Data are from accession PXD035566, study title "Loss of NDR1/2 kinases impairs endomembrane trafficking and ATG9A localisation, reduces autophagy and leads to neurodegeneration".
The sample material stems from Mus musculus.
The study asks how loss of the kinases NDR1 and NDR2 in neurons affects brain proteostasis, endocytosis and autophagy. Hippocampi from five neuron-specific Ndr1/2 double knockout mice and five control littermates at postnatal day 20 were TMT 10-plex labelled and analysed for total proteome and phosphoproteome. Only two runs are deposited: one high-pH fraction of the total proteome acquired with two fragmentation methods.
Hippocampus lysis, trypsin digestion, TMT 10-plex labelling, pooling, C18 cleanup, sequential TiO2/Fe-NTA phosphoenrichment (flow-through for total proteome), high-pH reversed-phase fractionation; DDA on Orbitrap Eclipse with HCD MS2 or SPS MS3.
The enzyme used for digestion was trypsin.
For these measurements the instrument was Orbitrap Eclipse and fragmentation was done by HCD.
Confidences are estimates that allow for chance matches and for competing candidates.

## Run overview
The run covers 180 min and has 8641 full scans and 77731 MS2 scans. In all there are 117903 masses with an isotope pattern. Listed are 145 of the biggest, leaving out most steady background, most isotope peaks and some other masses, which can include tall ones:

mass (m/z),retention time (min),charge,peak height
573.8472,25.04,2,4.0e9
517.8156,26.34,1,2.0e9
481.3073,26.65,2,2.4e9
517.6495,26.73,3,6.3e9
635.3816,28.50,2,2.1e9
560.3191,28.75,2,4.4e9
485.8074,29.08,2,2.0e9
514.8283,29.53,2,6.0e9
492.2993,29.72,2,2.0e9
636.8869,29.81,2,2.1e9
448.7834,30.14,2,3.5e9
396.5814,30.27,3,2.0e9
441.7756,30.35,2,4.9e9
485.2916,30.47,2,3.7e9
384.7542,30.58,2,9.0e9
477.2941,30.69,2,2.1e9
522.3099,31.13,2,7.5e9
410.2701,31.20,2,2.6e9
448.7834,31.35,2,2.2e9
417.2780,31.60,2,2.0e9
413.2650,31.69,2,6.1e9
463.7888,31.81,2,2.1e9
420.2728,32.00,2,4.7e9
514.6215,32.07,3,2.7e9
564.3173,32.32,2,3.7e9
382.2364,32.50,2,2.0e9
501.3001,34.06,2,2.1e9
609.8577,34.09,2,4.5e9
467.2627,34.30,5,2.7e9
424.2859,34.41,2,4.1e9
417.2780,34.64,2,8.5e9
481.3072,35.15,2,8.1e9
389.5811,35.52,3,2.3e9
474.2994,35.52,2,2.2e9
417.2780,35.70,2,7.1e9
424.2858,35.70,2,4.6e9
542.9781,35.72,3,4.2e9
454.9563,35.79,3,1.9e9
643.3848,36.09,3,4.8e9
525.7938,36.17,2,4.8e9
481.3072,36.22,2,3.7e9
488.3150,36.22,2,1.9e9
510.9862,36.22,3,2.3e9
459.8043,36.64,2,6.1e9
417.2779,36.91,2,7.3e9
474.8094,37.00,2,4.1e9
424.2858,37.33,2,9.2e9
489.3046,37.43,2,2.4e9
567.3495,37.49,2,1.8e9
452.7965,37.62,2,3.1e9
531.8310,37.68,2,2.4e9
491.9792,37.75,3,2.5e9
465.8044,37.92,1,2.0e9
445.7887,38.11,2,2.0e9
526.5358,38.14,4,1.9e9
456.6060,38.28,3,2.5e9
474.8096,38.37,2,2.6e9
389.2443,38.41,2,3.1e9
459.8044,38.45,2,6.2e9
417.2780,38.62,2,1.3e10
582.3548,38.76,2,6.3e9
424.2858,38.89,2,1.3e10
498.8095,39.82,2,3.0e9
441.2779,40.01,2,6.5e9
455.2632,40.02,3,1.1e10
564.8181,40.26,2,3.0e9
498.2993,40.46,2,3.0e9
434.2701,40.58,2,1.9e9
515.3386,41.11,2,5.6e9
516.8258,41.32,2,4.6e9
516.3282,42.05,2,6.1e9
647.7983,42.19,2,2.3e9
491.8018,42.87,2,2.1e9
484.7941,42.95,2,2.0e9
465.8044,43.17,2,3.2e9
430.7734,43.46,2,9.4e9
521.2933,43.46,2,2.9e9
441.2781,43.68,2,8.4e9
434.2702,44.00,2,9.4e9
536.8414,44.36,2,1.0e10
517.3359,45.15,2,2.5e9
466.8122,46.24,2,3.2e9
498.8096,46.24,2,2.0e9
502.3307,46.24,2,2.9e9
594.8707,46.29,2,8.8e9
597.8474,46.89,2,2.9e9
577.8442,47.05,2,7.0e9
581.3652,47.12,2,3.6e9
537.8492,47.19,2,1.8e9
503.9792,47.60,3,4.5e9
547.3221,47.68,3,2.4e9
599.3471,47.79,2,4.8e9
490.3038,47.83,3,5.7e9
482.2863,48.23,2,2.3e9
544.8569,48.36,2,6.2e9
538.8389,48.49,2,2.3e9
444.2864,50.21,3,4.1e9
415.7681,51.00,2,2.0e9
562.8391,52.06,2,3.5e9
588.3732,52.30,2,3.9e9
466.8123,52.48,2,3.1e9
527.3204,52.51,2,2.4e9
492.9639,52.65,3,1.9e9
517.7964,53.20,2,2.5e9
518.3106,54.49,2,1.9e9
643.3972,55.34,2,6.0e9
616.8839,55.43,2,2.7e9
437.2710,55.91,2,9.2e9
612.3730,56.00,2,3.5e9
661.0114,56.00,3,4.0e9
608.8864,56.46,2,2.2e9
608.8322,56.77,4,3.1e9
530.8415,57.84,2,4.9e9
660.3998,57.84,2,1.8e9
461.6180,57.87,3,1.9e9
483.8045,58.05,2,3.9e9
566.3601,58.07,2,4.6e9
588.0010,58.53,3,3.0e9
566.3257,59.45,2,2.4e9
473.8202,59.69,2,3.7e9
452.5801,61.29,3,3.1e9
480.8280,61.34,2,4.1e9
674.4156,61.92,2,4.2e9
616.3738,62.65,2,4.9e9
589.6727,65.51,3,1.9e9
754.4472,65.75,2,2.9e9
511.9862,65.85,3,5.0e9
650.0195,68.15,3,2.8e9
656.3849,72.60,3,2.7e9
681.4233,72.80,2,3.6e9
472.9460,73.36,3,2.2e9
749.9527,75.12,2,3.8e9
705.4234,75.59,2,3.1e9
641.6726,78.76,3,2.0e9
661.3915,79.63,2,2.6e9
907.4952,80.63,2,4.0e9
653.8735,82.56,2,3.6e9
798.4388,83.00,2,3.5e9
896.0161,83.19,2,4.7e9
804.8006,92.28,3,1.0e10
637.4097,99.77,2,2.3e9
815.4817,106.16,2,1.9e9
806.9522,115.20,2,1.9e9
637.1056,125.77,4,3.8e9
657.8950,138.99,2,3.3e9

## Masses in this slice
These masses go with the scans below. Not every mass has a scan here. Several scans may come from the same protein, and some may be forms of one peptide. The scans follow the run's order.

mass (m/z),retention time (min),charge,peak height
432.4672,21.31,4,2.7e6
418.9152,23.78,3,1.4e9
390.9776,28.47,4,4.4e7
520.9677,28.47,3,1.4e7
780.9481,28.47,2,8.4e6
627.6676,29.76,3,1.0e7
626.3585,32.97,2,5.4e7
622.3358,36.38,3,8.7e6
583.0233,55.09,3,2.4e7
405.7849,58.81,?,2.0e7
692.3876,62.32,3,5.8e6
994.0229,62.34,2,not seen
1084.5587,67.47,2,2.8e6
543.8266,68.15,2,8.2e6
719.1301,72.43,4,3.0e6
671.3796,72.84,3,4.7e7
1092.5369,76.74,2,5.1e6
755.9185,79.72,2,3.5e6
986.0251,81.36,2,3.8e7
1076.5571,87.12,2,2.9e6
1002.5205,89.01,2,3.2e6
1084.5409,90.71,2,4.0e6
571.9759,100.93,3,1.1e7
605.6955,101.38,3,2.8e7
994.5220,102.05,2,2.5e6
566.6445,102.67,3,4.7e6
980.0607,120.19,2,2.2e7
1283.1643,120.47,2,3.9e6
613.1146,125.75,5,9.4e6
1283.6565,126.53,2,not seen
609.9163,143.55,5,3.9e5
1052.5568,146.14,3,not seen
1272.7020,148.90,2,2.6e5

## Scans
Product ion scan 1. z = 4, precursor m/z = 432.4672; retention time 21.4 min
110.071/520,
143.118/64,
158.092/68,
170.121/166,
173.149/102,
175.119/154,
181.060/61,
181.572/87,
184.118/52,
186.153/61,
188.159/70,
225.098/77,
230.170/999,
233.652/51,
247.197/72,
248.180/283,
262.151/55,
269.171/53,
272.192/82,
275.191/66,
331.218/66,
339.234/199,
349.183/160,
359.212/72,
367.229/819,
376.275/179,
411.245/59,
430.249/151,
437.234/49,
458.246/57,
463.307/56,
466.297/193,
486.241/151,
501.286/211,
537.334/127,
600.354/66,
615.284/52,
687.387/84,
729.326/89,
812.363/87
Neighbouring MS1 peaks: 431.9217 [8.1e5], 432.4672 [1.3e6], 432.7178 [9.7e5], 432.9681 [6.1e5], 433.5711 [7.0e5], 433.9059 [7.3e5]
Fragment annotation: 175.119: y1+ +R; 262.151: y2+ +S; 349.183: y3+ +S; 486.241: y4+ +H; 615.284: y5+ +E; 729.326: y6+ +N; 367.229: b1+ +(tmt)-H; 184.118: b1++; 466.297: b2+ +V; 233.652: b2++; 537.334: b3+ +A; 269.171: b3++; 158.092: y1-NH3+; 812.363: y7-CH4SO+; 339.234: a1+; 225.098: int. HS; 110.071: imm(H); 230.170: cleaved tag
Leading candidate: (tmt)-HVAVTNM(ox)NEHSSR
Est. probability: 0.99

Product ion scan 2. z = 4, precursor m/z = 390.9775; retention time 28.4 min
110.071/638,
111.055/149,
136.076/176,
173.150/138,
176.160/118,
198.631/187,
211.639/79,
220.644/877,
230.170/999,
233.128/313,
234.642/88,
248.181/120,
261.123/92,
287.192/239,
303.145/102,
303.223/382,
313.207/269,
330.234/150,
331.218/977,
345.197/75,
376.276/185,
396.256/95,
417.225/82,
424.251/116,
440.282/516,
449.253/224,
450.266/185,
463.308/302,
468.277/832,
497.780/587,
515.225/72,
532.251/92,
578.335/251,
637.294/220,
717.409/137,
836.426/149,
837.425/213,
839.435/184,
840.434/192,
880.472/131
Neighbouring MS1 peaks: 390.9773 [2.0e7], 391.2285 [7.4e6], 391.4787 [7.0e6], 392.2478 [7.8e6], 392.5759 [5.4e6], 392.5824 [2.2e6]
Fragment annotation: 376.276: y1+ +K(tmt); 463.308: y2+ +S; 578.335: y3+ +D; 449.253: y5++ +YR; 497.780: y6++ +P; 331.218: b1+ +(tmt)-T; 468.277: b2+ +H; 234.642: b2++; 717.409: y4-NH3+; 880.472: y5-NH3+; 450.266: b2-H2O+; 303.223: a1+; 440.282: a2+; 233.128: int. PY-CO; 261.123: int. PY; 417.225: int. PYR; 532.251: int. PYRD; 110.071: imm(H); 136.076: imm(Y); 230.170: cleaved tag
Leading candidate: (tmt)-THVPYRDSK(tmt)
Est. probability: 0.99

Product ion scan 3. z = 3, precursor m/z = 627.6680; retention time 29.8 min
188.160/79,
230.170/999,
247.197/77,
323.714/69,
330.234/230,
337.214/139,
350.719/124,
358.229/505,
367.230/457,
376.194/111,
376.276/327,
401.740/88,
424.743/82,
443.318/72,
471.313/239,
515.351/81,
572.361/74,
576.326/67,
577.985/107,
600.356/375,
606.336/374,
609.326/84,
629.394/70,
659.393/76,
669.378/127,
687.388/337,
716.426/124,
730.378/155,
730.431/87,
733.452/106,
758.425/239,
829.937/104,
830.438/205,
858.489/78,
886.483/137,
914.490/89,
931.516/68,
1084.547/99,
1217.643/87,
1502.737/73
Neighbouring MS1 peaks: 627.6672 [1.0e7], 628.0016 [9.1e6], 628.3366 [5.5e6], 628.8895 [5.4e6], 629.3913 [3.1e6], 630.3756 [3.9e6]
Fragment annotation: 376.276: y1+ +K(tmt); 323.714: y3++ +NR; 733.452: y4+ +S; 367.230: y4++; 424.743: y5++ +D; 358.229: b1+ +(tmt)-Q; 471.313: b2+ +L; 600.356: b3+ +E; 687.388: b4+ +S; 758.425: b5+ +A; 886.483: b6+ +Q; 515.351: y2-NH3+; 629.394: y3-NH3+; 716.426: y4-NH3+; 931.516: y6-CH4SO+; 1217.643: y9-CH4SO+; 669.378: b4-H2O+; 1084.547: b8-CH4SO+; 330.234: a1+; 443.318: a2+; 572.361: a3+; 659.393: a4+; 730.431: a5+; 858.489: a6+; 606.336: prec-CH4SO+++; 230.170: cleaved tag
Leading candidate: (tmt)-QLESAQM(ox)DSNRK(tmt)
Est. probability: 0.99

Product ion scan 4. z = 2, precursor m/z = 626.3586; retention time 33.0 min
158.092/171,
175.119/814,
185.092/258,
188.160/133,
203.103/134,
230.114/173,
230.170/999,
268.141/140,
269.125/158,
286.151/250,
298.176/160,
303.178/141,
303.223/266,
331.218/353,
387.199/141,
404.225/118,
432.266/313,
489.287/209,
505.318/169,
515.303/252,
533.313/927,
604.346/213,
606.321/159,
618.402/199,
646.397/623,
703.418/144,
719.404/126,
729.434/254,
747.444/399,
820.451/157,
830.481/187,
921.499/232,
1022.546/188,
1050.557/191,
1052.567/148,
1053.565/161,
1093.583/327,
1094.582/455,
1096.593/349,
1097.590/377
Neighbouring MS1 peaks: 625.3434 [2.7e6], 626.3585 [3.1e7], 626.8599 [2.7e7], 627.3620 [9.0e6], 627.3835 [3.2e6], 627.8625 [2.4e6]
Fragment annotation: 175.119: y1+ +R; 303.178: y2+ +Q; 404.225: y3+ +T; 606.321: y5+ +TT; 719.404: y6+ +L; 820.451: y7+ +T; 921.499: y8+ +T; 331.218: b1+ +(tmt)-T; 432.266: b2+ +T; 533.313: b3+ +T; 646.397: b4+ +L; 747.444: b5+ +T; 158.092: y1-NH3+; 286.151: y2-NH3+; 387.199: y3-NH3+; 515.303: b3-H2O+; 729.434: b5-H2O+; 830.481: b6-H2O+; 303.223: a1+; 505.318: a3+; 618.402: a4+; 185.092: int. TT-H2O; 203.103: int. TT; 230.114: int. TQ; 230.170: cleaved tag
Leading candidate: (tmt)-TTTLTTTQR
Est. probability: 0.99

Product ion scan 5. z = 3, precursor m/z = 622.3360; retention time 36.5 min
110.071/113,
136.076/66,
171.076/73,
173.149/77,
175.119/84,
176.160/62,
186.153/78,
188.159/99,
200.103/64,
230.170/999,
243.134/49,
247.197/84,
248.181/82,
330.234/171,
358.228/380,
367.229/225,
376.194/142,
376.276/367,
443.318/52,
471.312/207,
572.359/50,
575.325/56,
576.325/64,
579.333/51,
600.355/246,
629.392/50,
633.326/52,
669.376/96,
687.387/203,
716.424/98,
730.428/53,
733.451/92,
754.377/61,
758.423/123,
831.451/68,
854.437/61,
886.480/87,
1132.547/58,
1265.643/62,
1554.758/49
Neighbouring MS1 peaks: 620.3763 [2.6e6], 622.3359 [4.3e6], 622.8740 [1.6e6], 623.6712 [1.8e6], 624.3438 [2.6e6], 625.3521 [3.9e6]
Relative to scan 3, the neutral mass is about 16.00 Da lighter. Recurring here: that scan's b2+, b3+, b4+, b5+, b6+, y1+, y4+ and y4++.
Fragment annotation: 376.276: y1+ +K(tmt); 733.451: y4+ +SNR; 367.229: y4++; 1265.643: y9+; 633.326: y9++; 358.228: b1+ +(tmt)-Q; 471.312: b2+ +L; 600.355: b3+ +E; 687.387: b4+ +S; 758.423: b5+ +A; 886.480: b6+ +Q; 1132.547: b8+ +MD; 629.392: y3-NH3+; 716.424: y4-NH3+; 831.451: y5-NH3+; 669.376: b4-H2O+; 330.234: a1+; 443.318: a2+; 572.359: a3+; 730.428: a5+; 200.103: int. AQ; 243.134: int. LE; 230.170: cleaved tag
Leading candidate: (tmt)-QLESAQMDSNRK(tmt)
Est. probability: 0.99

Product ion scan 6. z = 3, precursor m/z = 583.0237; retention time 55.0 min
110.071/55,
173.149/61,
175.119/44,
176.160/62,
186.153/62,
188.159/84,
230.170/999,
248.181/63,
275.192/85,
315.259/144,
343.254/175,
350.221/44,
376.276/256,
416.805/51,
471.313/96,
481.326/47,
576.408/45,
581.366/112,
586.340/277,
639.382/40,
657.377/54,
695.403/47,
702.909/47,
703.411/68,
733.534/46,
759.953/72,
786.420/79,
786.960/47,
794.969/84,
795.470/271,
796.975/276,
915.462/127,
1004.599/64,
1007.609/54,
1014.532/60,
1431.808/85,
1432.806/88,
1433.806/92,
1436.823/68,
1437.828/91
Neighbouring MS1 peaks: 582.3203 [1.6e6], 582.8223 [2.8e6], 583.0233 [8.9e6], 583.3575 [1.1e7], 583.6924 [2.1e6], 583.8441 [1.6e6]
Fragment annotation: 376.276: y1+ +K(tmt); 733.534: y2+ +K(tmt); 416.805: y3++ +V; 481.326: y4++ +E; 581.366: y6++ +AE; 702.909: y8++ +QD; 343.254: b1+ +(tmt)-L; 471.313: b2+ +Q; 586.340: b3+ +D; 657.377: b4+ +A; 786.420: b5+ +E; 915.462: b6+ +E; 1014.532: b7+ +V; 315.259: a1+; 230.170: cleaved tag; 703.411: y8++ 13C
Leading candidate: (tmt)-LQDAEEVK(tmt)K(tmt)
Est. probability: 0.99

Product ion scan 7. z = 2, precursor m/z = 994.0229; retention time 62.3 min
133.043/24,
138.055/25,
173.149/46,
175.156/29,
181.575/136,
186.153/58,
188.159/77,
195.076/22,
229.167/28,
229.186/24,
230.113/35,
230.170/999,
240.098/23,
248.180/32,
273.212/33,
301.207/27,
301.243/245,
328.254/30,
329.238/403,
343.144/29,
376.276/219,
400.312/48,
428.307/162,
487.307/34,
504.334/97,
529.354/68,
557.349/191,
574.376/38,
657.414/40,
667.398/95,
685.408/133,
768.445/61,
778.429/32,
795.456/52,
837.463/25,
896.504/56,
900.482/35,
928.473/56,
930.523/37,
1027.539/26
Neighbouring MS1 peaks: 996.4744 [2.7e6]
Fragment annotation: 376.276: y1+ +K(tmt); 504.334: y2+ +Q; 667.398: y3+ +Y; 795.456: y4+ +Q; 896.504: y5+ +T; 329.238: b1+ +(tmt)-V; 428.307: b2+ +V; 557.349: b3+ +E; 685.408: b4+ +Q; 487.307: y2-NH3+; 778.429: y4-NH3+; 768.445: b5-CH4SO+; 928.473: b6-CH4SO+; 1027.539: b7-CH4SO+; 301.243: a1+; 400.312: a2+; 529.354: a3+; 657.414: a4+; 230.113: int. TQ; 133.043: imm(C(cam)); 230.170: cleaved tag
Leading candidate: (tmt)-VVEQM(ox)C(cam)VTQYQK(tmt)
Est. probability: 0.99

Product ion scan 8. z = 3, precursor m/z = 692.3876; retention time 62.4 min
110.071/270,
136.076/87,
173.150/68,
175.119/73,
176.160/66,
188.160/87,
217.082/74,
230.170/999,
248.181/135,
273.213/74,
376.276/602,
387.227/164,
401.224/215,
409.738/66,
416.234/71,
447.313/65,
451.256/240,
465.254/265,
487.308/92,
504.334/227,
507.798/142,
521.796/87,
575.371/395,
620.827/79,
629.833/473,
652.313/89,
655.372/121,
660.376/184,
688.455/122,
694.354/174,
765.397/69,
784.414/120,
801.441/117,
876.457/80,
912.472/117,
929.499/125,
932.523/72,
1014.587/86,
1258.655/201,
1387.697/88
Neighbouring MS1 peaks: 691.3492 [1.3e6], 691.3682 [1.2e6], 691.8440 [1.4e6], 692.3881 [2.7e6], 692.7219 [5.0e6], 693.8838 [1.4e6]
Fragment annotation: 376.276: y1+ +K(tmt); 504.334: y2+ +Q; 575.371: y3+ +A; 688.455: y4+ +L; 932.523: y6+ +DE; 801.441: b5+; 401.224: b5++; 929.499: b6+ +Q; 465.254: b6++; 521.796: b7++ +L; 1258.655: b9+ +TD; 629.833: b9++; 1387.697: b10+ +E; 694.354: b10++; 487.308: y2-NH3+; 655.372: b4-NH3+; 784.414: b5-NH3+; 912.472: b6-NH3+; 620.827: b9-H2O++; 217.082: int. TD; 230.170: cleaved tag
Leading candidate: (tmt)-TRANEQLTDELAQK(tmt)
Est. probability: 0.99

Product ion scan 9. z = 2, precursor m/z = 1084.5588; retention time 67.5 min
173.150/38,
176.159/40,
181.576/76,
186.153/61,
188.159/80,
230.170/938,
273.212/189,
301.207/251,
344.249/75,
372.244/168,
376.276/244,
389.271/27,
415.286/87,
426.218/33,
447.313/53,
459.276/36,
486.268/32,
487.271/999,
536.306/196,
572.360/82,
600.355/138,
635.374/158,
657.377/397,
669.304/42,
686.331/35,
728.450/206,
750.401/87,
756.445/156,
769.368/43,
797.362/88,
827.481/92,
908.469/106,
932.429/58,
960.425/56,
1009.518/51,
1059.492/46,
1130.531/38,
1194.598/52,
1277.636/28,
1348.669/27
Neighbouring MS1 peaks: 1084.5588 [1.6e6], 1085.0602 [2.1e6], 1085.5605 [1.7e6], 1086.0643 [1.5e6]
Fragment annotation: 376.276: y1+ +K(tmt); 536.306: y2+ +C(cam); 635.374: y3+ +V; 750.401: y4+ +D; 908.469: y6+ +GT; 1009.518: y7+ +T; 1194.598: y9+ +GQ; 301.207: b1+ +(tmt)-A; 372.244: b2+ +A; 487.271: b3+ +D; 600.355: b4+ +I; 657.377: b5+ +G; 756.445: b6+ +V; 827.481: b7+ +A; 1277.636: y10-CH4SO+; 1348.669: y11-CH4SO+; 273.212: a1+; 344.249: a2+; 459.276: a3+; 572.360: a4+; 728.450: a6+; 230.170: cleaved tag
Leading candidate: (tmt)-AADIGVAM(ox)GQTGTDVC(cam)K(tmt)
Est. probability: 0.99

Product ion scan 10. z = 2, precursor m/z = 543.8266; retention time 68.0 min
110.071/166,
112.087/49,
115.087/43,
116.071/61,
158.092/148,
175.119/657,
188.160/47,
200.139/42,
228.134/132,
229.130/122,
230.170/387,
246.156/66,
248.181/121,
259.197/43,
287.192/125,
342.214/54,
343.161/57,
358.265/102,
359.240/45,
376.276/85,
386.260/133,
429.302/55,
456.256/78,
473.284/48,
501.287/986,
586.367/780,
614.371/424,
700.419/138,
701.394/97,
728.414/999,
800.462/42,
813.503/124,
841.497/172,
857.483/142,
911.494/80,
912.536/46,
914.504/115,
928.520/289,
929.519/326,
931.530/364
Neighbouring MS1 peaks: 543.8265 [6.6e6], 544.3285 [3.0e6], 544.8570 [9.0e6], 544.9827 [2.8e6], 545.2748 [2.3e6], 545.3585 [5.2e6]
Fragment annotation: 175.119: y1+ +R; 246.156: y2+ +A; 359.240: y3+ +L; 473.284: y4+ +N; 586.367: y5+ +L; 701.394: y6+ +D; 800.462: y7+ +V; 287.192: b1+ +(tmt)-G; 386.260: b2+ +V; 501.287: b3+ +D; 614.371: b4+ +L; 728.414: b5+ +N; 841.497: b6+ +L; 912.536: b7+ +A; 158.092: y1-NH3+; 229.130: y2-NH3+; 342.214: y3-NH3+; 456.256: y4-NH3+; 259.197: a1+; 358.265: a2+; 700.419: a5+; 813.503: a6+; 200.139: int. LN-CO; 228.134: int. LN; 343.161: int. DLN; 112.087: imm(R-NH3); 230.170: cleaved tag
Leading candidate: (tmt)-GVDLNLAR
Est. probability: 0.99

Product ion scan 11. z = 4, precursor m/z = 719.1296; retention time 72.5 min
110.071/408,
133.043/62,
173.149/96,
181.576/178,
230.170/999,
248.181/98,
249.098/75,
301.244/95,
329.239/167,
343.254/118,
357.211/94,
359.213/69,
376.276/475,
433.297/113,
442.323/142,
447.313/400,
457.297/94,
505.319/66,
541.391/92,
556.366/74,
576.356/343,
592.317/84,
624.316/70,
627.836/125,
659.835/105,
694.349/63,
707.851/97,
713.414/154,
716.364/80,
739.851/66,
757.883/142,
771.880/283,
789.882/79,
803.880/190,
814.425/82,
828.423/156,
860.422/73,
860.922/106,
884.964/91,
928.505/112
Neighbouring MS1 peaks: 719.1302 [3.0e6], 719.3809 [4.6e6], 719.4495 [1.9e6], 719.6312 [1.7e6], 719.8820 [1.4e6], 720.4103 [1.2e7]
Fragment annotation: 376.276: y1+ +K(tmt); 447.313: y2+ +A; 576.356: y3+ +E; 713.414: y4+ +H; 357.211: y4++; 928.505: y6+ +SQ; 624.316: b9++; 659.835: b10++ +A; 739.851: b11++ +C(cam); 803.880: b12++ +Q; 860.422: b13++ +L; 110.071: imm(H); 133.043: imm(C(cam)); 230.170: cleaved tag; 860.922: b13++ 13C
Leading candidate: (tmt)-M(ox)NASERELAAC(cam)QLLISQHEAK(tmt)
Est. probability: 0.99

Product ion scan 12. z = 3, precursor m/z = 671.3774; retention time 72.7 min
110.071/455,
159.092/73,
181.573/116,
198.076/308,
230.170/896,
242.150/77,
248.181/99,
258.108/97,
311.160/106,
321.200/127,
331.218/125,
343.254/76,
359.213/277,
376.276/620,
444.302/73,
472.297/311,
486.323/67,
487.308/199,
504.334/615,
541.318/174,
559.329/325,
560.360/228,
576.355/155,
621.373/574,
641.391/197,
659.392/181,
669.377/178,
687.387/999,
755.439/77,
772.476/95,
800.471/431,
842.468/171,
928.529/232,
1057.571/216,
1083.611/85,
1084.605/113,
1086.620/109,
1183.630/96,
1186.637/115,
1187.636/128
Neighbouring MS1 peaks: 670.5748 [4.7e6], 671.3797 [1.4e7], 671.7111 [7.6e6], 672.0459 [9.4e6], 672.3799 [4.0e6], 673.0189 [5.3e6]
Fragment annotation: 376.276: y1+ +K(tmt); 504.334: y2+ +Q; 641.391: y3+ +H; 321.200: y3++; 755.439: y4+ +N; 842.468: y5+ +S; 359.213: b1+ +(tmt)-E; 472.297: b2+ +L; 559.329: b3+ +S; 687.387: b4+ +Q; 800.471: b5+ +L; 928.529: b6+ +Q; 1057.571: b7+ +E; 486.323: y2-H2O+; 487.308: y2-NH3+; 541.318: b3-H2O+; 669.377: b4-H2O+; 331.218: a1+; 444.302: a2+; 659.392: a4+; 772.476: a5+; 242.150: int. QL; 258.108: int. QE; 110.071: imm(H); 230.170: cleaved tag
Leading candidate: (tmt)-ELSQLQELSNHQK(tmt)
Est. probability: 0.99

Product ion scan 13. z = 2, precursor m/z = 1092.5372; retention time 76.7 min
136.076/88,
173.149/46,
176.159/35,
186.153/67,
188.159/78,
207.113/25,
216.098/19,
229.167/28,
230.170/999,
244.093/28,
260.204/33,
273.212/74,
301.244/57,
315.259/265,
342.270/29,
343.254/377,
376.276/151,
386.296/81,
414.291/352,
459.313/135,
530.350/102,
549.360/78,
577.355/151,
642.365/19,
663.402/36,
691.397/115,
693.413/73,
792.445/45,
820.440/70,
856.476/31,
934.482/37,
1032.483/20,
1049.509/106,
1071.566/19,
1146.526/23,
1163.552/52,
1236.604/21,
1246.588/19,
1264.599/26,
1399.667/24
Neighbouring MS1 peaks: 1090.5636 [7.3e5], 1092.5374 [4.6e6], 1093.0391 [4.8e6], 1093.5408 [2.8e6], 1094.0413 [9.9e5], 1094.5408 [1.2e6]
Fragment annotation: 376.276: y1+ +K(tmt); 343.254: b1+ +(tmt)-L; 414.291: b2+ +A; 577.355: b3+ +Y; 691.397: b4+ +N; 820.440: b5+ +E; 934.482: b6+ +N; 1049.509: b7+ +D; 1163.552: b8+ +N; 1264.599: b9+ +T; 459.313: y2-CH4SO+; 530.350: y3-CH4SO+; 693.413: y4-CH4SO+; 856.476: y5-CH4SO+; 1071.566: y7-CH4SO+; 1032.483: b7-NH3+; 1146.526: b8-NH3+; 1246.588: b9-H2O+; 315.259: a1+; 386.296: a2+; 549.360: a3+; 663.402: a4+; 792.445: a5+; 1236.604: a9+; 216.098: int. NT; 244.093: int. NE; 136.076: imm(Y); 230.170: cleaved tag
Leading candidate: (tmt)-LAYNENDNTYYAM(ox)K(tmt)
Est. probability: 0.99

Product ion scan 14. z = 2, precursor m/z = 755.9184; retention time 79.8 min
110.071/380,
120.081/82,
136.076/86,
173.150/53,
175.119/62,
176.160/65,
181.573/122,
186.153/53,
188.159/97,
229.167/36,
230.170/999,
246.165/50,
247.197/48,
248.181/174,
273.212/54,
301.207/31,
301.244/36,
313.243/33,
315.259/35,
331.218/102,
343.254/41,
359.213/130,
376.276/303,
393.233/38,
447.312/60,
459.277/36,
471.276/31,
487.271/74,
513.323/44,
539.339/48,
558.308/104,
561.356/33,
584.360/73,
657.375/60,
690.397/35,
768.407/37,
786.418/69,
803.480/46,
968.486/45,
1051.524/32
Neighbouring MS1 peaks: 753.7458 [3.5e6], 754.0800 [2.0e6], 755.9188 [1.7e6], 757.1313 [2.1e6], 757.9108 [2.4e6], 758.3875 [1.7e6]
Fragment annotation: 376.276: y1+ +K(tmt); 539.339: y2+ +Y; 359.213: b1+ +(tmt)-E; 487.271: b2+ +Q; 558.308: b3+ +A; 657.375: b4+ +V; 786.418: b5+ +E; 768.407: b5-H2O+; 331.218: a1+; 459.277: a2+; 136.076: imm(Y); 230.170: cleaved tag
Leading candidate: (tmt)-EQAVEWYK(tmt)
Est. probability: 0.99

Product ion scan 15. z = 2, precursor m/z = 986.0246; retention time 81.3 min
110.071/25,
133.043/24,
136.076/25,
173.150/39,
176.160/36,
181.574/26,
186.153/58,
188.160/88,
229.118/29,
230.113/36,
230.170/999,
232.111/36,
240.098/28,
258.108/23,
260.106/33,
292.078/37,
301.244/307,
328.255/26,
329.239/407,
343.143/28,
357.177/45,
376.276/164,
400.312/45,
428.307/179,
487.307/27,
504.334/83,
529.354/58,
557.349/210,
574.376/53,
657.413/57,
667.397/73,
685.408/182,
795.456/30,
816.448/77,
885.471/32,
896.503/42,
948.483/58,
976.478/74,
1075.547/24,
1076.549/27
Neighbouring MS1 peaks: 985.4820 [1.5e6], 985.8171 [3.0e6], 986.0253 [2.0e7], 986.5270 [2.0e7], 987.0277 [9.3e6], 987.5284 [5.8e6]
Against scan 7, this peptide measures about 16.00 Da lighter. Recurring here: scan 7's b2+, b3+, b4+, y1+, y2+, y3+, y4+ and y5+.
Fragment annotation: 376.276: y1+ +K(tmt); 504.334: y2+ +Q; 667.397: y3+ +Y; 795.456: y4+ +Q; 896.503: y5+ +T; 329.239: b1+ +(tmt)-V; 428.307: b2+ +V; 557.349: b3+ +E; 685.408: b4+ +Q; 816.448: b5+ +M; 976.478: b6+ +C(cam); 1075.547: b7+ +V; 487.307: y2-NH3+; 301.244: a1+; 400.312: a2+; 529.354: a3+; 657.413: a4+; 948.483: a6+; 229.118: int. VE; 230.113: int. TQ; 232.111: int. QM-CO; 240.098: int. EQ-H2O; 258.108: int. EQ; 260.106: int. QM; 292.078: int. MC(cam); 357.177: int. VEQ; 133.043: imm(C(cam)); 136.076: imm(Y); 230.170: cleaved tag; 1076.549: b7+ 13C
Leading candidate: (tmt)-VVEQMC(cam)VTQYQK(tmt)
Est. probability: 0.99

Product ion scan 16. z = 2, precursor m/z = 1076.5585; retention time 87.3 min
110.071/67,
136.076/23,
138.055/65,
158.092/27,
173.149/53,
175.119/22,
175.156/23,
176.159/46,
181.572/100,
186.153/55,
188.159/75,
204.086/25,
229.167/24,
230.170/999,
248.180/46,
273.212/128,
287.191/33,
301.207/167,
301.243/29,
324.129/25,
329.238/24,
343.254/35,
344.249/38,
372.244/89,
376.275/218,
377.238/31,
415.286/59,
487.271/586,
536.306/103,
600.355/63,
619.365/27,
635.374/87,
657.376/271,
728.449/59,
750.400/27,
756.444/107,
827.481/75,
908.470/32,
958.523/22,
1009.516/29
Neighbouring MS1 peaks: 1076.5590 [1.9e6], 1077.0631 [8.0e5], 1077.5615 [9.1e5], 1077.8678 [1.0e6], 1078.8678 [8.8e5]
Against scan 9, the neutral mass is about 16.00 Da lighter. Shared peaks include scan 9's b6+, b7+, y1+, y2+, y3+, y4+, y6+ and y7+.
Fragment annotation: 376.275: y1+ +K(tmt); 536.306: y2+ +C(cam); 635.374: y3+ +V; 750.400: y4+ +D; 908.470: y6+ +GT; 1009.516: y7+ +T; 301.207: b1+ +(tmt)-A; 372.244: b2+ +A; 487.271: b3+ +D; 600.355: b4+ +I; 657.376: b5+ +G; 756.444: b6+ +V; 827.481: b7+ +A; 958.523: b8+ +M; 273.212: a1+; 344.249: a2+; 728.449: a6+; 230.170: cleaved tag
Leading candidate: (tmt)-AADIGVAMGQTGTDVC(cam)K(tmt)
Est. probability: 0.99

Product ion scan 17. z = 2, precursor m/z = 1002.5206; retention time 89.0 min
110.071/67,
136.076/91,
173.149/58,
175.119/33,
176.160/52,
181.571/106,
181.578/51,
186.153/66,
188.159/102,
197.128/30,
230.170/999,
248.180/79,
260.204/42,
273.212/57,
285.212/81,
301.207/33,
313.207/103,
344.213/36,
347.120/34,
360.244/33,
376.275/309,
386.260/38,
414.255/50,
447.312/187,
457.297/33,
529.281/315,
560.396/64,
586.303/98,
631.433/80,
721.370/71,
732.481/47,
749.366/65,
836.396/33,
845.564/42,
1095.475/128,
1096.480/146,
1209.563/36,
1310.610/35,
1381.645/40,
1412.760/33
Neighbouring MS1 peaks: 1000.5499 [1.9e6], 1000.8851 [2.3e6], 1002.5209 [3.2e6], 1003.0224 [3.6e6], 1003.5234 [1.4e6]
Fragment annotation: 376.275: y1+ +K(tmt); 447.312: y2+ +A; 560.396: y3+ +L; 631.433: y4+ +A; 732.481: y5+ +T; 845.564: y6+ +L; 414.255: b2-CH4SO+; 529.281: b3-CH4SO+; 586.303: b4-CH4SO+; 749.366: b5-CH4SO+; 836.396: b6-CH4SO+; 1095.475: b9-CH4SO+; 347.120: int. SGSD; 136.076: imm(Y); 230.170: cleaved tag; 1096.480: b9-CH4SO+ 13C
Leading candidate: (tmt)-M(ox)TDGYSGSDLTALAK(tmt)
Est. probability: 0.90

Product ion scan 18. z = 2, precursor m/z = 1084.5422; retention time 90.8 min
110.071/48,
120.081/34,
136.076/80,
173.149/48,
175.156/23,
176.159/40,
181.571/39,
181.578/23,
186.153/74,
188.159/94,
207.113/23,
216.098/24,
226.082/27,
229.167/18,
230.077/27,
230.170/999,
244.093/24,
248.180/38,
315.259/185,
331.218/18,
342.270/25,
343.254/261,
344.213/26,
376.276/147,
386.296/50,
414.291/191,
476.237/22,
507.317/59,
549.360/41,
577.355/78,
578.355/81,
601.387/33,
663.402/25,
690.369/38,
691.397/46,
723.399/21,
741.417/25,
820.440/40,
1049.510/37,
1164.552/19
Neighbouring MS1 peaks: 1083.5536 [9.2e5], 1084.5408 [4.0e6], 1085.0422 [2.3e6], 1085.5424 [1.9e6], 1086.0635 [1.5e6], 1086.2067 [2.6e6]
Compared with scan 13, the neutral mass is about 15.99 Da lighter. Recurring here: that scan's b1+, b2+, b3+, b4+, b5+, b7+ and y1+.
Fragment annotation: 376.276: y1+ +K(tmt); 507.317: y2+ +M; 578.355: y3+ +A; 741.417: y4+ +Y; 343.254: b1+ +(tmt)-L; 414.291: b2+ +A; 577.355: b3+ +Y; 691.397: b4+ +N; 820.440: b5+ +E; 1049.510: b7+ +ND; 315.259: a1+; 386.296: a2+; 549.360: a3+; 663.402: a4+; 216.098: int. NT; 226.082: int. NE-H2O; 230.077: int. ND; 244.093: int. NE; 136.076: imm(Y); 230.170: cleaved tag
Leading candidate: (tmt)-LAYNENDNTYYAMK(tmt)
Est. probability: 0.99

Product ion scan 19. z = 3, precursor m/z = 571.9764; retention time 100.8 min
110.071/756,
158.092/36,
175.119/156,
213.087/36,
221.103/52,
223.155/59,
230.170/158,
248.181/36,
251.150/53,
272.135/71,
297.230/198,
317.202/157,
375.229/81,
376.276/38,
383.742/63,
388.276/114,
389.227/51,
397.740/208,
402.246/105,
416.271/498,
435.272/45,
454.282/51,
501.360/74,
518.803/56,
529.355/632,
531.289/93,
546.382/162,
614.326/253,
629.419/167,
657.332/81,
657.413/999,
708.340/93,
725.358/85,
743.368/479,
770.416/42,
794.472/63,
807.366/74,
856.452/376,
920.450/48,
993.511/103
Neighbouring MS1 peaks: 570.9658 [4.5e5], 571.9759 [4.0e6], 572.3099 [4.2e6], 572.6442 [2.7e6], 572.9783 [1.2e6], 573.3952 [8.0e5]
Fragment annotation: 175.119: y1+ +R; 402.246: y3+ +LN; 531.289: y4+ +E; 807.366: y6+ +EM(ox); 920.450: y7+ +L; 317.202: b1+ +(tmt)-S; 416.271: b2+ +V; 529.355: b3+ +L; 657.413: b4+ +Q; 794.472: b5+ +H; 397.740: b5++; 454.282: b6++ +L; 518.803: b7++ +E; 158.092: y1-NH3+; 272.135: y2-NH3+; 614.326: y5-CH4SO+; 743.368: y6-CH4SO+; 856.452: y7-CH4SO+; 993.511: y8-CH4SO+; 389.227: b5-NH3++; 388.276: a2+; 501.360: a3+; 629.419: a4+; 223.155: int. HL-CO; 251.150: int. HL; 110.071: imm(H); 230.170: cleaved tag
Leading candidate: (tmt)-SVLQHLEM(ox)ELNR
Est. probability: 0.99

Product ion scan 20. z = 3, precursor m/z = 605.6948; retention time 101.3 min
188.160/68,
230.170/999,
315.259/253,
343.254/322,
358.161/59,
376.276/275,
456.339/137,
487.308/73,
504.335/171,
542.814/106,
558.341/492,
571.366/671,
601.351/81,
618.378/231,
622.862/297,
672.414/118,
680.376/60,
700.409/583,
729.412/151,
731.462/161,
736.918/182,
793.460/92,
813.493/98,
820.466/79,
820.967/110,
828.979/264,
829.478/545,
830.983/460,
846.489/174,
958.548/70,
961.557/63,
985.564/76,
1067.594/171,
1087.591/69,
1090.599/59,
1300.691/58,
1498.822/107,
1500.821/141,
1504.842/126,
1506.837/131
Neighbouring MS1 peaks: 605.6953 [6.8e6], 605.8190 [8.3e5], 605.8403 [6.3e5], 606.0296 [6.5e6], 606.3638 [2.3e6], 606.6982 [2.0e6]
Fragment annotation: 376.276: y1+ +K(tmt); 504.335: y2+ +Q; 618.378: y3+ +N; 731.462: y4+ +L; 846.489: y5+ +D; 558.341: y7++ +IR; 622.862: y8++ +E; 680.376: y9++ +D; 736.918: y10++ +I; 343.254: b1+ +(tmt)-I; 456.339: b2+ +I; 571.366: b3+ +D; 700.409: b4+ +E; 813.493: b5+ +I; 542.814: b7++ +RD; 487.308: y2-NH3+; 601.351: y3-NH3+; 985.564: y6-NH3+; 1067.594: b7-NH3+; 315.259: a1+; 672.414: a4+; 358.161: int. IDE; 230.170: cleaved tag
Leading candidate: (tmt)-IIDEIRDLNQK(tmt)
Est. probability: 0.99

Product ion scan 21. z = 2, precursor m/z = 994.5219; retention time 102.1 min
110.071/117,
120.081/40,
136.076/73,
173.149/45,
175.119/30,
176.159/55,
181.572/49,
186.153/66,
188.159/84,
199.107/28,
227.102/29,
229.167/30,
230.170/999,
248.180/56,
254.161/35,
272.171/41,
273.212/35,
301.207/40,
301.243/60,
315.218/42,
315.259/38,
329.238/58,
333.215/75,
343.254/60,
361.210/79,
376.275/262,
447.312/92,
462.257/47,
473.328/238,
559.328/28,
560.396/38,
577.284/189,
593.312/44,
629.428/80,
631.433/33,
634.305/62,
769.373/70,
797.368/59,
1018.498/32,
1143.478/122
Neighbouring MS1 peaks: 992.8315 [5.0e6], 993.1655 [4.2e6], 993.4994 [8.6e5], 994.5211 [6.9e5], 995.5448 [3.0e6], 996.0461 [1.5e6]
Relative to scan 17, this peptide measures about 16.00 Da lighter. The peaks in common include that scan's y1+, y2+, y3+ and y4+.
Fragment annotation: 376.275: y1+ +K(tmt); 447.312: y2+ +A; 560.396: y3+ +L; 631.433: y4+ +A; 361.210: b1+ +(tmt)-M; 462.257: b2+ +T; 577.284: b3+ +D; 634.305: b4+ +G; 797.368: b5+ +Y; 1143.478: b9+; 333.215: a1+; 769.373: a5+; 136.076: imm(Y); 230.170: cleaved tag
Leading candidate: (tmt)-MTDGYSGSDLTALAK(tmt)
Est. probability: 0.99

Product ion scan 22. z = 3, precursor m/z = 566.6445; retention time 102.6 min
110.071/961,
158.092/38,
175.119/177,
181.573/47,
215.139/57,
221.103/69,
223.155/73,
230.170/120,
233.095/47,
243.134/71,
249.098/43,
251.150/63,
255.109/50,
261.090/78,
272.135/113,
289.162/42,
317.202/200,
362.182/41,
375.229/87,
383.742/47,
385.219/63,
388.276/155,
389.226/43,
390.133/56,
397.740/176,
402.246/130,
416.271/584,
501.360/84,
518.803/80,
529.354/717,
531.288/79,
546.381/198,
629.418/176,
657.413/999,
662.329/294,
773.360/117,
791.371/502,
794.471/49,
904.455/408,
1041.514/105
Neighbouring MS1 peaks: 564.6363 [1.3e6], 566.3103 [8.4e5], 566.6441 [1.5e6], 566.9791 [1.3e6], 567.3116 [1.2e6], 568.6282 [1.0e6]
Relative to scan 19, the neutral mass is about 16.00 Da lighter. Shared peaks include that scan's b3+, b4+, b5+, b5++, b7++, y1+, y3+ and y4+. Moved by the same mass: scan 19's y6+ to 791.371, y7+ to 904.455.
Fragment annotation: 175.119: y1+ +R; 289.162: y2+ +N; 402.246: y3+ +L; 531.288: y4+ +E; 662.329: y5+ +M; 791.371: y6+ +E; 904.455: y7+ +L; 1041.514: y8+ +H; 317.202: b1+ +(tmt)-S; 416.271: b2+ +V; 529.354: b3+ +L; 657.413: b4+ +Q; 794.471: b5+ +H; 397.740: b5++; 518.803: b7++ +LE; 158.092: y1-NH3+; 272.135: y2-NH3+; 385.219: y3-NH3+; 773.360: y6-H2O+; 389.226: b5-NH3++; 388.276: a2+; 501.360: a3+; 629.418: a4+; 215.139: int. LE-CO; 223.155: int. HL-CO; 233.095: int. EM-CO; 243.134: int. LE; 251.150: int. HL; 261.090: int. EM; 390.133: int. EME; 110.071: imm(H); 230.170: cleaved tag
Leading candidate: (tmt)-SVLQHLEMELNR
Est. probability: 0.99

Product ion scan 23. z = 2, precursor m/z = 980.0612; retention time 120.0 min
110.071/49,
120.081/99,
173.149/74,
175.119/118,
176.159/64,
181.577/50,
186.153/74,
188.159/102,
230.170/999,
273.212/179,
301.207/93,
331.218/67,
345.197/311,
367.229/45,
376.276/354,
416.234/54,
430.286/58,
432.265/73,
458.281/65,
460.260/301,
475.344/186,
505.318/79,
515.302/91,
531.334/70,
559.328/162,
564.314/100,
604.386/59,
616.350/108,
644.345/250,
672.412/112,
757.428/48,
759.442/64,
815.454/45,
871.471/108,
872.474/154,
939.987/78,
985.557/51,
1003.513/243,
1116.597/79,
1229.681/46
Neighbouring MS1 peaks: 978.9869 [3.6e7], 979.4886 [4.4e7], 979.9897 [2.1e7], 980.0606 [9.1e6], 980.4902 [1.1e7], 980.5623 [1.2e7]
Fragment annotation: 376.276: y1+ +K(tmt); 475.344: y2+ +V; 345.197: b1+ +(tmt)-D; 458.281: b2+ +L; 515.302: b3+ +G; 644.345: b4+ +E; 757.428: b5+ +I; 871.471: b7+ +GG; 430.286: a2+; 616.350: a4+; 230.170: cleaved tag
Leading candidate: (tmt)-DLGEIGGIIGTNDVK(tmt)
Est. probability: 0.99

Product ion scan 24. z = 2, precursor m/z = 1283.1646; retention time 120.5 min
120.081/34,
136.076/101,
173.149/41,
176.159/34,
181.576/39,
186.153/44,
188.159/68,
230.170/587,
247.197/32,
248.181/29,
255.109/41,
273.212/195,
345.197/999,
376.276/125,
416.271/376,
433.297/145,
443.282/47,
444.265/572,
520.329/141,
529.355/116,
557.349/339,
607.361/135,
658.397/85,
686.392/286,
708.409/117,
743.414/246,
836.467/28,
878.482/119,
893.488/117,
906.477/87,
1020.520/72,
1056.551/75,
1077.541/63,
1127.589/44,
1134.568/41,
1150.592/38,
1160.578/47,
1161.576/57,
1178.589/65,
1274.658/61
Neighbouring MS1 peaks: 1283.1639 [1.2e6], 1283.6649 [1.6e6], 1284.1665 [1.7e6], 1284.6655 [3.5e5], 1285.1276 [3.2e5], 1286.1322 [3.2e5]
Fragment annotation: 376.276: y1+ +K(tmt); 433.297: y2+ +G; 520.329: y3+ +S; 607.361: y4+ +S; 708.409: y5+ +T; 836.467: y6+ +Q; 893.488: y7+ +G; 1056.551: y8+ +Y; 1127.589: y9+ +A; 1274.658: y10+ +F; 345.197: b1+ +(tmt)-D; 444.265: b2+ +V; 557.349: b3+ +L; 686.392: b4+ +E; 743.414: b5+ +G; 906.477: b6+ +Y; 1020.520: b7+ +N; 1077.541: b8+ +G; 1178.589: b9+ +T; 1160.578: b9-H2O+; 416.271: a2+; 529.355: a3+; 658.397: a4+; 878.482: a6+; 1150.592: a9+; 120.081: imm(F); 136.076: imm(Y); 230.170: cleaved tag; 1161.576: b9-H2O+ 13C
Leading candidate: (tmt)-DVLEGYNGTIFAYGQTSSGK(tmt)
Est. probability: 0.99

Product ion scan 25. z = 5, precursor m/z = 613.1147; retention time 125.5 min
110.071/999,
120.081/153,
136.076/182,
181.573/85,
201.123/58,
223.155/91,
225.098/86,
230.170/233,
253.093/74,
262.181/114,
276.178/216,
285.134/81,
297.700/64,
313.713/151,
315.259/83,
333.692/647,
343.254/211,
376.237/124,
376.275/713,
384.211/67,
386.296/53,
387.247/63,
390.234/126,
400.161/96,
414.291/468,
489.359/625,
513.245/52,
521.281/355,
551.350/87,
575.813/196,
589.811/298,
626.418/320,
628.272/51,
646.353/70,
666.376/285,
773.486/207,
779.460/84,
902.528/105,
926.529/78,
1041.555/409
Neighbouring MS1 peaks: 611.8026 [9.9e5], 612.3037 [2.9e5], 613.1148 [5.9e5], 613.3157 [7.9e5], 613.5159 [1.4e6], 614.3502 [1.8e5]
Fragment annotation: 376.275: y1+ +K(tmt); 489.359: y2+ +I; 626.418: y3+ +H; 313.713: y3++; 773.486: y4+ +F; 387.247: y4++; 902.528: y5+ +E; 343.254: b1+ +(tmt)-I; 414.291: b2+ +A; 551.350: b3+ +H; 276.178: b3++; 666.376: b4+ +D; 333.692: b4++; 779.460: b5+ +I; 390.234: b5++; 926.529: b6+ +F; 1041.555: b7+ +D; 521.281: b7++; 589.811: b8++ +H; 646.353: b9++ +I; 315.259: a1+; 386.296: a2+; 225.098: int. HD-CO; 253.093: int. HD; 285.134: int. FH; 400.161: int. FDH; 513.245: int. HDIF; 110.071: imm(H); 120.081: imm(F); 136.076: imm(Y); 230.170: cleaved tag
Leading candidate: (tmt)-IAHDIFDHIYSM(ox)DENLEFHIK(tmt)
Est. probability: 0.99

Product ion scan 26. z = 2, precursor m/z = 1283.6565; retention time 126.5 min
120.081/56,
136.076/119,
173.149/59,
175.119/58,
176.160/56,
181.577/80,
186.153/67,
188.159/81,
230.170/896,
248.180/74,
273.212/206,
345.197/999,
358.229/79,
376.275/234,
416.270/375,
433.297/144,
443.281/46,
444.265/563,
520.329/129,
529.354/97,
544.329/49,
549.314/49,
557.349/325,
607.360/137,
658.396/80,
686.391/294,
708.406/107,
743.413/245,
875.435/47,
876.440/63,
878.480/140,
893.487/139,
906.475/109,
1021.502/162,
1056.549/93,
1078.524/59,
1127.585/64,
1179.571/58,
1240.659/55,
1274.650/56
Relative to scan 24, the neutral mass is about 0.98 Da heavier. Shared peaks include that scan's y2+, y3+, y4+, y5+, y7+, y8+, y9+ and y10+. Moved by the same mass: that scan's b7+ to 1021.502, b8+ to 1078.524, b9+ to 1179.571.
Fragment annotation: 376.275: y1+ +K(tmt); 433.297: y2+ +G; 520.329: y3+ +S; 607.360: y4+ +S; 708.406: y5+ +T; 893.487: y7+ +GQ; 1056.549: y8+ +Y; 1127.585: y9+ +A; 1274.650: y10+ +F; 345.197: b1+ +(tmt)-D; 444.265: b2+ +V; 557.349: b3+ +L; 686.391: b4+ +E; 743.413: b5+ +G; 906.475: b6+ +Y; 1021.502: b7+ +N(deam); 1078.524: b8+ +G; 1179.571: b9+ +T; 416.270: a2+; 529.354: a3+; 658.396: a4+; 878.480: a6+; 120.081: imm(F); 136.076: imm(Y); 230.170: cleaved tag
Leading candidate: (tmt)-DVLEGYN(deam)GTIFAYGQTSSGK(tmt)
Est. probability: 0.99

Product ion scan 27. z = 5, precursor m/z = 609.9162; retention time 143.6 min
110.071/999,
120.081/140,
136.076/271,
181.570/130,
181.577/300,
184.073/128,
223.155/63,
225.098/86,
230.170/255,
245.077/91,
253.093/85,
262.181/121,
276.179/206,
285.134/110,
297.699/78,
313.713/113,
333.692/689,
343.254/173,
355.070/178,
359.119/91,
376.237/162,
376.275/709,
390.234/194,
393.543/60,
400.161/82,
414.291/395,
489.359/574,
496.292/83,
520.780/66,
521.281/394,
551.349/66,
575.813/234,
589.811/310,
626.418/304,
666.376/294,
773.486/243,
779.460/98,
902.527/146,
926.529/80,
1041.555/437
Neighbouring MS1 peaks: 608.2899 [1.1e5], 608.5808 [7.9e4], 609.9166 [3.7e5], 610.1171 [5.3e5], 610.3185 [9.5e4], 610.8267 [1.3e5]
Against scan 25, this peptide measures about 15.99 Da lighter. Shared peaks include that scan's b7++, b8++, y1+, y2+, y3+, y3++, y4+ and y5+.
Fragment annotation: 376.275: y1+ +K(tmt); 489.359: y2+ +I; 626.418: y3+ +H; 313.713: y3++; 773.486: y4+ +F; 902.527: y5+ +E; 343.254: b1+ +(tmt)-I; 414.291: b2+ +A; 551.349: b3+ +H; 276.179: b3++; 666.376: b4+ +D; 333.692: b4++; 779.460: b5+ +I; 390.234: b5++; 926.529: b6+ +F; 1041.555: b7+ +D; 521.281: b7++; 589.811: b8++ +H; 393.543: b8+++; 225.098: int. HD-CO; 245.077: int. DE; 253.093: int. HD; 285.134: int. FH; 359.119: int. DEN; 400.161: int. FDH; 110.071: imm(H); 120.081: imm(F); 136.076: imm(Y); 230.170: cleaved tag
Leading candidate: (tmt)-IAHDIFDHIYSMDENLEFHIK(tmt)
Est. probability: 0.99

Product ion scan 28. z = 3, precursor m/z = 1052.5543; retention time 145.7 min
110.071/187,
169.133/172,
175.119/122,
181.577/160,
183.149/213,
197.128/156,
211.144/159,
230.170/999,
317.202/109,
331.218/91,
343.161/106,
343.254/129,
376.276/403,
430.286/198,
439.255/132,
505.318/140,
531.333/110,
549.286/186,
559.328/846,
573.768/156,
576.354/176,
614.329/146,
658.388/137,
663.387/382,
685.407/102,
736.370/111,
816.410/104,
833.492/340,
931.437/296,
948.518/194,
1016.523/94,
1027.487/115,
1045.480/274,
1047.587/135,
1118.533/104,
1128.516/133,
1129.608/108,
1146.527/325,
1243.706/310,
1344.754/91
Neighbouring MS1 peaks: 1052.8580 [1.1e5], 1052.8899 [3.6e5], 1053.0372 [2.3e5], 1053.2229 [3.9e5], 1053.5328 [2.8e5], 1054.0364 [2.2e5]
Fragment annotation: 376.276: y1+ +K(tmt); 505.318: y2+ +E; 576.354: y3+ +A; 663.387: y4+ +S; 833.492: y6+ +GI; 948.518: y7+ +D; 1047.587: y8+ +V; 1243.706: y10+ +PV; 1344.754: y11+ +T; 317.202: b1+ +(tmt)-S; 430.286: b2+ +L; 559.328: b3+ +E; 816.410: b5+ +PC(cam); 931.437: b6+ +D; 1045.480: b7+ +N; 1146.527: b8+ +T; 1128.516: b8-H2O+; 531.333: a3+; 1118.533: a8+; 169.133: int. PV-CO; 183.149: int. PI-CO; 197.128: int. PV; 211.144: int. PI; 343.161: int. IDN; 439.255: int. PIID; 230.170: cleaved tag
Leading candidate: (tmt)-SLEPC(cam)DNTPIIDNITPVVDGISAEK(tmt)
Est. probability: 0.99

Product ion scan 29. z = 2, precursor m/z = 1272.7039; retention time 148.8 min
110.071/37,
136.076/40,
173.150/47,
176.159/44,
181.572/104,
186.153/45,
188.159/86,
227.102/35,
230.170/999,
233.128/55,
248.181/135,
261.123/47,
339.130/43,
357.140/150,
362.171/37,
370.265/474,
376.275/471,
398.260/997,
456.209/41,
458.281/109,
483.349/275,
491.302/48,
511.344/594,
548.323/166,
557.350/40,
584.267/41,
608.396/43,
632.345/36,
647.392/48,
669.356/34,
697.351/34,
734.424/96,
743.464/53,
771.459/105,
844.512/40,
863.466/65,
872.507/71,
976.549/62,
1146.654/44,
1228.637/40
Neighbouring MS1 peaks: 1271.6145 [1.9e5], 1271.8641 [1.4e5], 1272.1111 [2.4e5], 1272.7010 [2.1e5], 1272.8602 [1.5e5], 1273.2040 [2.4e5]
Fragment annotation: 376.275: y1+ +K(tmt); 491.302: y2+ +D; 548.323: y3+ +G; 647.392: y4+ +V; 734.424: y5+ +S; 863.466: y6+ +E; 976.549: y7+ +I; 1146.654: y9+ +GI; 398.260: b2+ +(tmt)-PA; 511.344: b3+ +L; 608.396: b4+ +P; 771.459: b5+ +Y; 872.507: b6+ +T; 1228.637: b10+; 370.265: a2+; 483.349: a3+; 743.464: a5+; 844.512: a6+; 233.128: int. PY-CO; 261.123: int. PY; 357.140: int. PGSD; 362.171: int. PYT; 456.209: int. PGSDV; 136.076: imm(Y); 230.170: cleaved tag
Leading candidate: (tmt)-PALPYTPGSDVAGIIESVGDK(tmt)
Est. probability: 0.99

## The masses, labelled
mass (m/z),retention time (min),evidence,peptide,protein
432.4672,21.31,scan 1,(tmt)-HVAVTNM(ox)NEHSSR,Kif5c (or a close relative)
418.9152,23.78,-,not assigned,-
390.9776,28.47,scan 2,(tmt)-THVPYRDSK(tmt),Kif5c (or a close relative)
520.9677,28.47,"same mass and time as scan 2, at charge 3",(tmt)-THVPYRDSK(tmt),Kif5c (or a close relative)
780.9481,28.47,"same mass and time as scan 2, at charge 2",(tmt)-THVPYRDSK(tmt),Kif5c (or a close relative)
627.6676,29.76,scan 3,(tmt)-QLESAQM(ox)DSNRK(tmt),Kif5c
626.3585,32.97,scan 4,(tmt)-TTTLTTTQR,Kif5c
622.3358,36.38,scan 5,(tmt)-QLESAQMDSNRK(tmt),Kif5c
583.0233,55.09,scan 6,(tmt)-LQDAEEVK(tmt)K(tmt),Kif5c
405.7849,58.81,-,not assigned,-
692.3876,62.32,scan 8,(tmt)-TRANEQLTDELAQK(tmt),Kif5c
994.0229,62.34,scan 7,(tmt)-VVEQM(ox)C(cam)VTQYQK(tmt),Prnp
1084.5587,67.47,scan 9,(tmt)-AADIGVAM(ox)GQTGTDVC(cam)K(tmt),Atp2c1
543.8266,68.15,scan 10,(tmt)-GVDLNLAR,Camkk2
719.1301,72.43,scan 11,(tmt)-M(ox)NASERELAAC(cam)QLLISQHEAK(tmt),Kif5c
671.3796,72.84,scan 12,(tmt)-ELSQLQELSNHQK(tmt),Kif5c
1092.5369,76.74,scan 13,(tmt)-LAYNENDNTYYAM(ox)K(tmt),Camkk2
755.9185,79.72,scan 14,(tmt)-EQAVEWYK(tmt),Spast
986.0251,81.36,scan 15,(tmt)-VVEQMC(cam)VTQYQK(tmt),Prnp
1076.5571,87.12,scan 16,(tmt)-AADIGVAMGQTGTDVC(cam)K(tmt),Atp2c1
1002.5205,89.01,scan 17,(tmt)-M(ox)TDGYSGSDLTALAK(tmt),Spast
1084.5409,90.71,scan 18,(tmt)-LAYNENDNTYYAMK(tmt),Camkk2
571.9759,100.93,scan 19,(tmt)-SVLQHLEM(ox)ELNR,Kif5c
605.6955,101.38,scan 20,(tmt)-IIDEIRDLNQK(tmt),Kif5c
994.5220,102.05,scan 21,(tmt)-MTDGYSGSDLTALAK(tmt),Spast
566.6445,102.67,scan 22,(tmt)-SVLQHLEMELNR,Kif5c
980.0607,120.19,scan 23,(tmt)-DLGEIGGIIGTNDVK(tmt),Kif5c
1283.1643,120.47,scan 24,(tmt)-DVLEGYNGTIFAYGQTSSGK(tmt),Kif5c (or a close relative)
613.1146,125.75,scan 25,(tmt)-IAHDIFDHIYSM(ox)DENLEFHIK(tmt),Kif5c
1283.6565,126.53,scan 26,(tmt)-DVLEGYN(deam)GTIFAYGQTSSGK(tmt),Kif5c (or a close relative)
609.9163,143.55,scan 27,(tmt)-IAHDIFDHIYSMDENLEFHIK(tmt),Kif5c
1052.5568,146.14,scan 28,(tmt)-SLEPC(cam)DNTPIIDNITPVVDGISAEK(tmt),Kif5c
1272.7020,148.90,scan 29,(tmt)-PALPYTPGSDVAGIIESVGDK(tmt),Cryz

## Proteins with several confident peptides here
- Scans 1, 2, 3, 4, 5, 6, 8, 11, 12, 19, 20, 22, 23, 24, 25, 26, 27 and 28: 14 peptides of Kinesin heavy chain isoform 5C (Kif5c, P28738). These scans cover residues 73-92, 112-132, 192-204, 275-283, 358-369, 389-413, 508-543, 556-570, 606-638, 692-700 and 730-740 of its 956 residues. 3 of the peptides could also come from a close relative.
- Scans 10, 13 and 18: 2 peptides of Calcium/calmodulin-dependent protein kinase kinase 2 (Camkk2, Q8C078). These scans cover residues 62-69 and 181-194 of its 588 residues.
- Scans 14, 17 and 21: 2 peptides of Spastin (Spast, Q9QYY8). These scans cover residues 141-148 and 538-552 of its 614 residues.